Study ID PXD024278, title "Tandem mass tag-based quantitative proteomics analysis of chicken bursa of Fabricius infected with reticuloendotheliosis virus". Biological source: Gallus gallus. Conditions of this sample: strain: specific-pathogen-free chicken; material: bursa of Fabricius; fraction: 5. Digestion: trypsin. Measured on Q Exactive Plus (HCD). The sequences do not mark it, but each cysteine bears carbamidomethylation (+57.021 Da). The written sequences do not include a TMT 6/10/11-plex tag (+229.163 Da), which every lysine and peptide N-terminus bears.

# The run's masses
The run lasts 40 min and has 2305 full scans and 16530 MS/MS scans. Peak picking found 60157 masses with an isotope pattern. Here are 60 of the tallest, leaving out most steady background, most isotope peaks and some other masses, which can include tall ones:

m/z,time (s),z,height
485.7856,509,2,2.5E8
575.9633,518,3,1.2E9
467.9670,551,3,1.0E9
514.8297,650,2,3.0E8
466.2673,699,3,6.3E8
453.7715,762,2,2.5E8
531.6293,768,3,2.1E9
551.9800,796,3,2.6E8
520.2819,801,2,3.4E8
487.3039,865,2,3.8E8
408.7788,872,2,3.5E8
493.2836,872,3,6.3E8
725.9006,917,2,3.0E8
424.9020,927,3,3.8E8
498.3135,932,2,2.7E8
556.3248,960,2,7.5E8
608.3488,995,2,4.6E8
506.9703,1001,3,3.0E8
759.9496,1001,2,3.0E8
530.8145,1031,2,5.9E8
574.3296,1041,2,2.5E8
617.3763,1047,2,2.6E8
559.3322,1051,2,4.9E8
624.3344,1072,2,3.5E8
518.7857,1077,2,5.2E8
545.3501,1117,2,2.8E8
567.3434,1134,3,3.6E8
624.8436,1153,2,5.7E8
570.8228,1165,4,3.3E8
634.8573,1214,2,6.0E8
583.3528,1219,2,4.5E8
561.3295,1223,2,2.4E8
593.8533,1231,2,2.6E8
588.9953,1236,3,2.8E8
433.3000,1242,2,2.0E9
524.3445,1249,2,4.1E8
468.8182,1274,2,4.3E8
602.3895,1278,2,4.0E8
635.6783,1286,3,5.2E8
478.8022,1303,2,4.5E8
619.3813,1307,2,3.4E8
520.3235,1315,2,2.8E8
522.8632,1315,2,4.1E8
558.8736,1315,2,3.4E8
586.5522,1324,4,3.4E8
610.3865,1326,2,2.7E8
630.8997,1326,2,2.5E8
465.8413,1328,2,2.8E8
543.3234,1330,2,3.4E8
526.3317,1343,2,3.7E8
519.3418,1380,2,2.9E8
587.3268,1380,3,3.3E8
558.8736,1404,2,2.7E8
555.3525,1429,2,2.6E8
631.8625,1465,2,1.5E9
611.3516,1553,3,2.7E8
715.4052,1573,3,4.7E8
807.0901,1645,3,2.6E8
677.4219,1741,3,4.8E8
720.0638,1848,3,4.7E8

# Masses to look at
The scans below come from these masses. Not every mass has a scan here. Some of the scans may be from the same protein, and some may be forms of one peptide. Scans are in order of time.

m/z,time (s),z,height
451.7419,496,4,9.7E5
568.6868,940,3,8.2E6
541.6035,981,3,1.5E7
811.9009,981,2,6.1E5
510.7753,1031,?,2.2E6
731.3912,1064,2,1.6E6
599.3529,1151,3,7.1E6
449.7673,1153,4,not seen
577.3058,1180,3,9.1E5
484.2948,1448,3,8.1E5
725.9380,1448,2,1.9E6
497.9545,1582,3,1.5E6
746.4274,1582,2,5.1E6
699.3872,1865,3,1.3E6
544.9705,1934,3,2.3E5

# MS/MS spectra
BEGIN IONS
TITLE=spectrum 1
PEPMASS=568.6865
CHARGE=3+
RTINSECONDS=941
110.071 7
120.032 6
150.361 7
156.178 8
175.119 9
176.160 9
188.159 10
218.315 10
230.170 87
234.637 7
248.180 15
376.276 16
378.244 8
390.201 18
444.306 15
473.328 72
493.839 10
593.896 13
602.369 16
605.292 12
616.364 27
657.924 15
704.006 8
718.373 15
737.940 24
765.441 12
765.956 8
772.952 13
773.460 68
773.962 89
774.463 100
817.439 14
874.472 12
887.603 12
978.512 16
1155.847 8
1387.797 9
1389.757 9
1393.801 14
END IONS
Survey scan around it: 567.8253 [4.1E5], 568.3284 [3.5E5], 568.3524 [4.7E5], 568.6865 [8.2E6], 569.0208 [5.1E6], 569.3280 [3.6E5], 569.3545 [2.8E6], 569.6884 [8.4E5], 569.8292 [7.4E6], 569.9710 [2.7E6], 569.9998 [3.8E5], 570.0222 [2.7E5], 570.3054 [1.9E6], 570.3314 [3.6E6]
Fragment ions: 376.28 y1 +K; 473.33 y2 +P; 887.60 y4 +GK; 444.31 y4 2+; 493.84 y5 2+ +V; 593.90 y7 2+ +SL; 657.92 y8 2+ +Q; 390.20 b1 +C; 605.29 b3 +QS; 718.37 b4 +L; 817.44 b5 +V; 874.47 b6 +G; 616.36 b7 2+ +K; 230.17 cleaved tag
Candidate peptides:
- CQSLVGKPK (99%)
From: Caspase-6 (CASP6, A0A1D5PPP7)

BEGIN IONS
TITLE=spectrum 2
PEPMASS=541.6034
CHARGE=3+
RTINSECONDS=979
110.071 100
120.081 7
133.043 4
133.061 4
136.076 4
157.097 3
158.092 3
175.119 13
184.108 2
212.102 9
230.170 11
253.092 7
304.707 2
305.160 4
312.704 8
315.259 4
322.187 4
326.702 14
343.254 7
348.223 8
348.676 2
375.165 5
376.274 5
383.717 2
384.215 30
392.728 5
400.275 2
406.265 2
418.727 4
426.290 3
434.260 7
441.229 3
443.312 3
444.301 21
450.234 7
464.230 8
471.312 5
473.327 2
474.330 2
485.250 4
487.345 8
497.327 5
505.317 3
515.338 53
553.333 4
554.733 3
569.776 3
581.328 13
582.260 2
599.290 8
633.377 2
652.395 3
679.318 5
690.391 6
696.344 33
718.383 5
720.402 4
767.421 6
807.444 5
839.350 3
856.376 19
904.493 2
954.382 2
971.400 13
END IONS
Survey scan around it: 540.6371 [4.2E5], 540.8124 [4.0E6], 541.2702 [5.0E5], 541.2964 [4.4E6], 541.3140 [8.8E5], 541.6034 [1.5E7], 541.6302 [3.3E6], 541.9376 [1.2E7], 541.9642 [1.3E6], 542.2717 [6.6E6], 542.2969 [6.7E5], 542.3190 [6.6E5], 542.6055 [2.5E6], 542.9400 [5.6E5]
Fragment ions: 175.12 y1 +R; 322.19 y2 +F; 485.25 y3 +Y; 599.29 y4 +N; 696.34 y5 +P; 348.68 y5 2+; 856.38 y6 +C; 971.40 y7 +D; 554.73 y8 2+ +H; 343.25 b1 +L; 444.30 b2 +T; 515.34 b3 +A; 652.40 b4 +H; 326.70 b4 2+; 767.42 b5 +D; 384.22 b5 2+; 464.23 b6 2+ +C; 569.78 b8 2+ +PN; 158.09 y1-NH3; 305.16 y2-NH3; 582.26 y4-NH3; 679.32 y5-NH3; 839.35 y6-NH3; 954.38 y7-NH3; 426.29 b2-H2O; 497.33 b3-H2O; 315.26 a1; 487.35 a3; 184.11 int(PN-CO); 212.10 int(PN); 253.09 int(HD); 375.17 int(PNY); 110.07 H immonium; 120.08 F immonium; 133.04 C(cam) immonium; 136.08 Y immonium; 230.17 cleaved tag
Candidate peptides:
- LTAHDCPNYFR (99%)
From: Aldo-keto reductase family 7 member A2 (AKR7A2, A0A8V0ZF25)

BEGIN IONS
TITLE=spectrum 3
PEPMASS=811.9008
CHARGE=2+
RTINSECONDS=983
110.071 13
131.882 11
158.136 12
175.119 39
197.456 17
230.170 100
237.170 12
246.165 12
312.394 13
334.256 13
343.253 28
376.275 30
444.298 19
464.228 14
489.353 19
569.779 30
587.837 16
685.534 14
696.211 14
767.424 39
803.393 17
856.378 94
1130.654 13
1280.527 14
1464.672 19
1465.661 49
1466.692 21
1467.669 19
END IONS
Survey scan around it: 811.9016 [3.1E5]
Same neutral mass as scan 2, in a different charge state and at about the same time. Recurring here: that scan's b1, b2, b5, b6 2+, b8 2+, y1 and y6.
Fragment ions: 175.12 y1 +R; 856.38 y6; 1280.53 y10; 343.25 b1 +L; 444.30 b2 +T; 767.42 b5 +AHD; 464.23 b6 2+ +C; 569.78 b8 2+ +PN; 803.39 parent-NH3 2+; 110.07 H immonium; 230.17 cleaved tag
Candidate peptides:
- LTAHDCPNYFR (99%)
From: Aldo-keto reductase family 7 member A2 (AKR7A2, A0A8V0ZF25)

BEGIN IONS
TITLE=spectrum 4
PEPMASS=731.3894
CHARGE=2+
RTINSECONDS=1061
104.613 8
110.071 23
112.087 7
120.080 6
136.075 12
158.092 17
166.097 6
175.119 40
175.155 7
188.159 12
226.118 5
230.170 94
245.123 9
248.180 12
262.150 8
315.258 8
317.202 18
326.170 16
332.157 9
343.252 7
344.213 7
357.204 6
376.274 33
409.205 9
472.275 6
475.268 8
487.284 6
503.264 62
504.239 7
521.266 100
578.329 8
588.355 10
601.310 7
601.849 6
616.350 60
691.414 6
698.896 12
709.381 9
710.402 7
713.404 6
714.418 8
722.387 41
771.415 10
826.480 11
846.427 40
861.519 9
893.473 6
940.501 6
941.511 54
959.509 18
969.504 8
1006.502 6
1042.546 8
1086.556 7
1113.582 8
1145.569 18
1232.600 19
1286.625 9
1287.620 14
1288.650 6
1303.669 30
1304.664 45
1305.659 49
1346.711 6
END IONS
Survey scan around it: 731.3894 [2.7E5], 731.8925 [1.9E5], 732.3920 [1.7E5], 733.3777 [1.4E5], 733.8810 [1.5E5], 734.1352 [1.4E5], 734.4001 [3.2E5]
Fragment ions: 175.12 y1 +R; 262.15 y2 +S; 521.27 y5 +TAS; 846.43 y8 +PLD; 959.51 y9 +L; 1145.57 y11 +GE; 317.20 b1 +S; 503.26 b3 +GE; 616.35 b4 +L; 713.40 b5 +P; 826.48 b6 +L; 941.51 b7 +D; 1042.55 b8 +T; 1113.58 b9 +A; 158.09 y1-NH3; 245.12 y2-NH3; 332.16 y3-NH3; 504.24 y5-NH3; 475.27 a3; 588.36 a4; 722.39 parent-H2O 2+; 326.17 int(PLD); 112.09 R-NH3 immonium; 230.17 cleaved tag
Candidate peptides:
- SGELPLDTASSR (99%)
From: Leucine zipper protein 1 (LUZP1, A0A8V0YPS1)

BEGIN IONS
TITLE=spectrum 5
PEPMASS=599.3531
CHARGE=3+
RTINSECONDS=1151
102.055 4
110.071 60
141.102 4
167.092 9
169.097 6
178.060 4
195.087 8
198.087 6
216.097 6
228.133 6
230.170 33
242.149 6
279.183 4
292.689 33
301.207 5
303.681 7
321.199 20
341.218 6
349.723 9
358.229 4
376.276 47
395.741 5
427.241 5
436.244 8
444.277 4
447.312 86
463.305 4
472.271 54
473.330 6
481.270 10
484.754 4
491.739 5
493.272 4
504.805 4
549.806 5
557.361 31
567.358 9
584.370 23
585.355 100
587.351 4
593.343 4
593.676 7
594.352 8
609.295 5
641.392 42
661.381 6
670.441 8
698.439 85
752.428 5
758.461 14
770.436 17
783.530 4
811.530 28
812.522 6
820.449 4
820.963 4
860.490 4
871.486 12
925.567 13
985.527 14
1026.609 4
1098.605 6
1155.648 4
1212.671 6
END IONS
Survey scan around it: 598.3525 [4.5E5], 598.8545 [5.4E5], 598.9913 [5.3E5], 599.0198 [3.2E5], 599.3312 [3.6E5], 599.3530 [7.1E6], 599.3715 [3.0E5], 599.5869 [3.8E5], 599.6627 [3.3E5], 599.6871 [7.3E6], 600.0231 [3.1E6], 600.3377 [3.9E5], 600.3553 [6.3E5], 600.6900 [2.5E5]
Fragment ions: 376.28 y1 +K; 447.31 y2 +A; 584.37 y3 +H; 292.69 y3 2+; 641.39 y4 +G; 321.20 y4 2+; 770.44 y5 +E; 871.49 y6 +T; 436.24 y6 2+; 985.53 y7 +N; 493.27 y7 2+; 1098.61 y8 +L; 549.81 y8 2+; 301.21 b1 +A; 358.23 b2 +G; 472.27 b3 +N; 585.36 b4 +I; 698.44 b5 +L; 811.53 b6 +L; 925.57 b7 +N; 1026.61 b8 +T; 1155.65 b9 +E; 1212.67 b10 +G; 752.43 y5-H2O; 427.24 y6-H2O 2+; 484.75 y7-NH3 2+; 444.28 a3; 557.36 a4; 670.44 a5; 783.53 a6; 593.34 parent-H2O 3+; 593.68 parent-NH3 3+; 167.09 int(GH-CO); 195.09 int(GH); 198.09 int(NT-H2O); 216.10 int(NT); 228.13 int(NI); 341.22 int(NIL); 102.06 E immonium; 110.07 H immonium; 230.17 cleaved tag
Candidate peptides:
- AGNILLNTEGHAK (99%)
From: Serine/threonine-protein kinase 4 (STK4, Q5ZJK4)

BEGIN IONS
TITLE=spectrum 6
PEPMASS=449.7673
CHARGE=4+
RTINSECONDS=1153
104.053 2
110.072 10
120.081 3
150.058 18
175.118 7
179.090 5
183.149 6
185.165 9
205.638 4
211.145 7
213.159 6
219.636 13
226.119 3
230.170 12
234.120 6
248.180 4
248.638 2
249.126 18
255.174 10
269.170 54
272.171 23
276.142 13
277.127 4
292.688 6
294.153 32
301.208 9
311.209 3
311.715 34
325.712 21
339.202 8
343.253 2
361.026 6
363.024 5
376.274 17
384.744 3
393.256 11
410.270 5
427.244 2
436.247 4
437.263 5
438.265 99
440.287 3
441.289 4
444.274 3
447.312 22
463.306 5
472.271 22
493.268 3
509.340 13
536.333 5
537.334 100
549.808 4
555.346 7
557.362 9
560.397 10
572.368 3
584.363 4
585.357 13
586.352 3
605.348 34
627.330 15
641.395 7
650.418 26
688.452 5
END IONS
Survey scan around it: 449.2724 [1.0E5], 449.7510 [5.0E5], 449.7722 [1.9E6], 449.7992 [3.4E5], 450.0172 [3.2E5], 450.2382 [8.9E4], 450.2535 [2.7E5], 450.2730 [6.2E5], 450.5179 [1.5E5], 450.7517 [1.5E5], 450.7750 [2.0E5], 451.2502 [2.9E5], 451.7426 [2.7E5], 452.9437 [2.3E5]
Same neutral mass as scan 5, at another charge and at about the same time. Shared peaks include that scan's y1, y2, y3, y3 2+, y4, y6 2+, y7 2+ and y8 2+.
Fragment ions: 376.27 y1 +K; 447.31 y2 +A; 584.36 y3 +H; 292.69 y3 2+; 641.40 y4 +G; 436.25 y6 2+ +TE; 493.27 y7 2+ +N; 549.81 y8 2+ +L; 301.21 b1 +A; 472.27 b3 +GN; 585.36 b4 +I; 427.24 y6-H2O 2+; 444.27 a3; 557.36 a4; 110.07 H immonium; 230.17 cleaved tag
Candidate peptides:
- AGNILLNTEGHAK (99%)
From: Serine/threonine-protein kinase 4 (STK4, Q5ZJK4)

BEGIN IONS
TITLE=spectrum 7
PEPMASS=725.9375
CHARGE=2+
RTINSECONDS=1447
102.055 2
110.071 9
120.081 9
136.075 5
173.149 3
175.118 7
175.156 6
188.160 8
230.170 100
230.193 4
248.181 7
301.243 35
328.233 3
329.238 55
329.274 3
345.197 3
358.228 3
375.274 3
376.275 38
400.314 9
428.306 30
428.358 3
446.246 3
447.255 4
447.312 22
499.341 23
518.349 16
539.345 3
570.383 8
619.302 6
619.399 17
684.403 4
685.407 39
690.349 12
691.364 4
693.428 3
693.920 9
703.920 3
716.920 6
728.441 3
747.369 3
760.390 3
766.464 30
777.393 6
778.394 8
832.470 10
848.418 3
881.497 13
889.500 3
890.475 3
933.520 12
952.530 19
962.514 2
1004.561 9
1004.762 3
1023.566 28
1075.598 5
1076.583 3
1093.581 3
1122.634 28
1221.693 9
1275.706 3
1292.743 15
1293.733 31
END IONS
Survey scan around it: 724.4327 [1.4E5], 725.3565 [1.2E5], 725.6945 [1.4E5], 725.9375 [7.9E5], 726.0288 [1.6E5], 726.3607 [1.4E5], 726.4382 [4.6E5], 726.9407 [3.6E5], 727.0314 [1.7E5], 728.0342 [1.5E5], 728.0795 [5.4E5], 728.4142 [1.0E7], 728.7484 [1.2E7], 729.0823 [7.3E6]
Fragment ions: 376.28 y1 +K; 447.31 y2 +A; 518.35 y3 +A; 619.40 y4 +T; 766.46 y5 +F; 881.50 y6 +D; 952.53 y7 +A; 1023.57 y8 +A; 1122.63 y9 +V; 329.24 b1 +V; 428.31 b2 +V; 499.34 b3 +A; 570.38 b4 +A; 685.41 b5 +D; 832.47 b6 +F; 933.52 b7 +T; 1004.56 b8 +A; 1075.60 b9 +A; 301.24 a1; 400.31 a2; 120.08 F immonium; 230.17 cleaved tag
Candidate peptides:
- VVAADFTAAK (99%)
From: Leucine zipper protein 1 (LUZP1, A0A8V0YPS1)

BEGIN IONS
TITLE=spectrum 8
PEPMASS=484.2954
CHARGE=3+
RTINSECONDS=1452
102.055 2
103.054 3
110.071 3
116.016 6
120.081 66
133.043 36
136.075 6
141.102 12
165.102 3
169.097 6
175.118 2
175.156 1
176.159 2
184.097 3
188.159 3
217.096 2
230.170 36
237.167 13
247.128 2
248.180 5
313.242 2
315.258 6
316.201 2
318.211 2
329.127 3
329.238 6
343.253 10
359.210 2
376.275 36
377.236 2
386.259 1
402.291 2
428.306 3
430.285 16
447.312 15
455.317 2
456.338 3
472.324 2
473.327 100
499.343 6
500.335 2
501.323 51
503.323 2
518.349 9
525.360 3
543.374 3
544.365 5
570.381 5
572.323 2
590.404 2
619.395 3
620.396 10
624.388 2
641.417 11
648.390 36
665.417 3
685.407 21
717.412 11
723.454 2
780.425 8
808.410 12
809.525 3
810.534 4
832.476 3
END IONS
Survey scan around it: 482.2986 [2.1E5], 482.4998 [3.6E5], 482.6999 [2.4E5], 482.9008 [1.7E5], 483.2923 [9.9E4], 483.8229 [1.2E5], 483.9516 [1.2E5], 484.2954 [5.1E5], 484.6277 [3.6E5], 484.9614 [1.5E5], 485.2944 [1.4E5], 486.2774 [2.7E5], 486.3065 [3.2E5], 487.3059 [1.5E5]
Same neutral mass as scan 7, in a different charge state and at about the same time. Recurring here: scan 7's b3, b4, b5, b6, y1, y2, y3 and y4.
Fragment ions: 376.28 y1 +K; 447.31 y2 +A; 518.35 y3 +A; 619.40 y4 +T; 329.24 b1 +V; 428.31 b2 +V; 499.34 b3 +A; 570.38 b4 +A; 685.41 b5 +D; 832.48 b6 +F; 430.29 y2-NH3; 500.34 y3-H2O; 501.32 y3-NH3; 120.08 F immonium; 230.17 cleaved tag
Candidate peptides:
- VVAADFTAAK (99%)
From: Leucine zipper protein 1 (LUZP1, A0A8V0YPS1)

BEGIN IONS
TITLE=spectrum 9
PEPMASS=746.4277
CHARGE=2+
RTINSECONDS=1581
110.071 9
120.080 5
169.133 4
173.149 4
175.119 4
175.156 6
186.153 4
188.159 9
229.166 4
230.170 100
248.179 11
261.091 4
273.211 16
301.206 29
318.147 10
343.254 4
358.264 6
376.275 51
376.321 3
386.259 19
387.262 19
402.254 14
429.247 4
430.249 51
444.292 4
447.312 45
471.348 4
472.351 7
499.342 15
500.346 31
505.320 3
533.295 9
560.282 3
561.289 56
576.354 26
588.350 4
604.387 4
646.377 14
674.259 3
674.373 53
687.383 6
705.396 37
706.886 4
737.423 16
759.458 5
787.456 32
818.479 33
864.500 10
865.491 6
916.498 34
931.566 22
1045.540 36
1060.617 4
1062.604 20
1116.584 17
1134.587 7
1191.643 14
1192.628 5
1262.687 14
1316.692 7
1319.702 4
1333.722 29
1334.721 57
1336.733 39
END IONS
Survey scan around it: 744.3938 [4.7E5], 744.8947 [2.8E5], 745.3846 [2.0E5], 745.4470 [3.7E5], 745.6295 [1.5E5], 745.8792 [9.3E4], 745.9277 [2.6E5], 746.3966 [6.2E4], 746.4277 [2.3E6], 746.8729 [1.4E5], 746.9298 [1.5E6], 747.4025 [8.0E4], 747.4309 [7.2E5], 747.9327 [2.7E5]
Fragment ions: 376.28 y1 +K; 447.31 y2 +A; 576.35 y3 +E; 705.40 y4 +E; 818.48 y5 +L; 931.57 y6 +L; 1062.60 y7 +M; 1191.64 y8 +E; 301.21 b1 +A; 430.25 b2 +E; 561.29 b3 +M; 674.37 b4 +L; 787.46 b5 +L; 916.50 b6 +E; 1045.54 b7 +E; 1116.58 b8 +A; 358.26 y1-H2O; 687.38 y4-H2O; 273.21 a1; 402.25 a2; 533.30 a3; 646.38 a4; 759.46 a5; 737.42 parent-H2O 2+; 261.09 int(EM); 230.17 cleaved tag
Candidate peptides:
- AEMLLEEAK (99%)
From: Laminin subunit beta-1 (LAMB1, A0A8V0Y380)

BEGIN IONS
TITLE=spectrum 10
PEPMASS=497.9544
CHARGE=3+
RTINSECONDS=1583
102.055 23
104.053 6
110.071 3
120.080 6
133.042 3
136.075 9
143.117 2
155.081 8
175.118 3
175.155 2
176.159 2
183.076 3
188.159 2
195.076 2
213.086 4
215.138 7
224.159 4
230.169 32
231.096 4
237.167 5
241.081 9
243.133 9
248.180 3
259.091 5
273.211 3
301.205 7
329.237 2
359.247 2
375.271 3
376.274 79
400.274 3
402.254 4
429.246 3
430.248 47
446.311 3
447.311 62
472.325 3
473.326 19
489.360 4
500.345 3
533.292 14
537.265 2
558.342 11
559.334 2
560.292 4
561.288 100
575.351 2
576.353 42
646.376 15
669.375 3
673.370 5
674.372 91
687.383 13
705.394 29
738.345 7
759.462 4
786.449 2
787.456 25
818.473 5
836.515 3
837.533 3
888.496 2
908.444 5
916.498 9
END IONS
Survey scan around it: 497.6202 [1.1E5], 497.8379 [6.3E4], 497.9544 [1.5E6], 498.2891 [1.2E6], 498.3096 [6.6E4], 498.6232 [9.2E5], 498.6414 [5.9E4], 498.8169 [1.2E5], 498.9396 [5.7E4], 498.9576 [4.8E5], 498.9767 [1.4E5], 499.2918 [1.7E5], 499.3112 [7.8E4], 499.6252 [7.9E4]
The same neutral mass as scan 9, at another charge and at about the same time. The peaks in common include scan 9's b4, b5, b6, y1, y2, y3, y4 and y5.
Fragment ions: 376.27 y1 +K; 447.31 y2 +A; 224.16 y2 2+; 576.35 y3 +E; 705.39 y4 +E; 818.47 y5 +L; 301.21 b1 +A; 430.25 b2 +E; 561.29 b3 +M; 674.37 b4 +L; 787.46 b5 +L; 916.50 b6 +E; 359.25 y1-NH3; 558.34 y3-H2O; 687.38 y4-H2O; 273.21 a1; 402.25 a2; 533.29 a3; 646.38 a4; 759.46 a5; 888.50 a6; 215.14 int(LE-CO); 231.10 int(EE-CO); 241.08 int(EE-H2O); 243.13 int(LE); 259.09 int(EE); 102.06 E immonium; 104.05 M immonium; 230.17 cleaved tag
Candidate peptides:
- AEMLLEEAK (99%)
From: Laminin subunit beta-1 (LAMB1, A0A8V0Y380)

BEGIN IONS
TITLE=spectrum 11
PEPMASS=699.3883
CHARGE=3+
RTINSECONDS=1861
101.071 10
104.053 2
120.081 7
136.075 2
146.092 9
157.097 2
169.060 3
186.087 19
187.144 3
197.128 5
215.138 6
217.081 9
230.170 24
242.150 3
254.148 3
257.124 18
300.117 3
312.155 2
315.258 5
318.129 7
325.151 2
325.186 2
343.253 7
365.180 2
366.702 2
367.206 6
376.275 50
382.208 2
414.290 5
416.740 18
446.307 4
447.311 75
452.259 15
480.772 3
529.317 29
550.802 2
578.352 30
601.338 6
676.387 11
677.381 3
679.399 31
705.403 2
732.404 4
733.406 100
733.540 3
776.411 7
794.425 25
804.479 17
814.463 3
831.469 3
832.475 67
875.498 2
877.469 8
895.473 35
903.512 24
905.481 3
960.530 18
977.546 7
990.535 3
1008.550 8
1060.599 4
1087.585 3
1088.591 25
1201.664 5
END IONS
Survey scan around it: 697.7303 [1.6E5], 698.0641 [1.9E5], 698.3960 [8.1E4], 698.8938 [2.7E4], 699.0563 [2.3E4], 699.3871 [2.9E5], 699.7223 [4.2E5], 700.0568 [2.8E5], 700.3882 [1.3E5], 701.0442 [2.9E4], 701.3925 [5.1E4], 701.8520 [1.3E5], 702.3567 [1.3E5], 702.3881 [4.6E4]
Fragment ions: 376.28 y1 +K; 447.31 y2 +A; 578.35 y3 +M; 679.40 y4 +T; 794.43 y5 +D; 895.47 y6 +T; 1008.55 y7 +L; 343.25 b1 +L; 414.29 b2 +A; 529.32 b3 +D; 676.39 b4 +F; 733.41 b5 +G; 832.48 b6 +V; 903.51 b7 +A; 960.53 b8 +G; 1088.59 b9 +Q; 1201.66 b10 +L; 776.41 y5-H2O; 814.46 b6-H2O; 315.26 a1; 804.48 a6; 1060.60 a9; 157.10 int(GV); 186.09 int(GQ); 187.14 int(LT-CO); 197.13 int(LT-H2O); 215.14 int(LT); 217.08 int(TD); 242.15 int(QL); 257.12 int(AGQ); 300.12 int(TDT-H2O); 318.13 int(TDT); 101.07 Q immonium; 104.05 M immonium; 120.08 F immonium; 230.17 cleaved tag
Candidate peptides:
- LADFGVAGQLTDTMAK (99%)
From: Serine/threonine-protein kinase 4 (STK4, Q5ZJK4)

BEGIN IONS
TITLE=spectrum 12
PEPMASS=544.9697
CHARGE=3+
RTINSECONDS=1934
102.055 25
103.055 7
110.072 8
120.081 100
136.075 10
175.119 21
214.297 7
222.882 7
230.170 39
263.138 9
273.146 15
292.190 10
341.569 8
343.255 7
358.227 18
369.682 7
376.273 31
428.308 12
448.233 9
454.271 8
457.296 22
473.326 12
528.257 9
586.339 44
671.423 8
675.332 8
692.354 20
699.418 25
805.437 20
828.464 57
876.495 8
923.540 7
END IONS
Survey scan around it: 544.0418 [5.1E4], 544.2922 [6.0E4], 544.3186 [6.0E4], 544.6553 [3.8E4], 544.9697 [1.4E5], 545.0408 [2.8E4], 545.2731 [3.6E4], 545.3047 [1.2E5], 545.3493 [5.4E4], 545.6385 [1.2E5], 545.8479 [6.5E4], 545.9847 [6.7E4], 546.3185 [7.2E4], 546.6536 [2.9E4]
Fragment ions: 175.12 y1 +R; 448.23 y3 +CL; 273.15 y4 2+ +P; 692.35 y5 +F; 805.44 y6 +L; 358.23 b1 +Q; 457.30 b2 +V; 586.34 b3 +E; 699.42 b4 +L; 828.46 b5 +E; 528.26 y4-NH3; 675.33 y5-NH3; 923.54 b6-H2O; 671.42 a4; 102.06 E immonium; 120.08 F immonium; 230.17 cleaved tag
Candidate peptides:
- QVELELFPCLR (99%)
From: Aldo-keto reductase family 7 member A2 (AKR7A2, A0A8V0ZF25)

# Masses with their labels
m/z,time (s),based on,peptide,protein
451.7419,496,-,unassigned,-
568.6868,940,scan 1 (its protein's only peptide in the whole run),CQSLVGKPK,CASP6 (rests on one peptide)
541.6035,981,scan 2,LTAHDCPNYFR,AKR7A2
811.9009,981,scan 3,LTAHDCPNYFR,AKR7A2
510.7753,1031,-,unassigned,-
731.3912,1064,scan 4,SGELPLDTASSR,LUZP1
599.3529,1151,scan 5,AGNILLNTEGHAK,STK4
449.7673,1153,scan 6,AGNILLNTEGHAK,STK4
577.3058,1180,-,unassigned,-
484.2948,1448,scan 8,VVAADFTAAK,LUZP1
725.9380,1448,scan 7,VVAADFTAAK,LUZP1
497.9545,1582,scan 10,AEMLLEEAK,LAMB1
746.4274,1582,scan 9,AEMLLEEAK,LAMB1
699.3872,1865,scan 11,LADFGVAGQLTDTMAK,STK4
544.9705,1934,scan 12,QVELELFPCLR,AKR7A2

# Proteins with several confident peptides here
- Scans 2, 3 and 12: 2 peptides of Aldo-keto reductase family 7 member A2 (AKR7A2, A0A8V0ZF25). These scans cover residues 173-183 and 316-326 of its 326 residues.
- Scans 4, 7 and 8: 2 peptides of Leucine zipper protein 1 (LUZP1, A0A8V0YPS1). These scans cover residues 387-396 and 909-920 of its 1111 residues.
- Scans 5, 6 and 11: 2 peptides of Serine/threonine-protein kinase 4 (STK4, Q5ZJK4). These scans cover residues 151-179 of its 486 residues.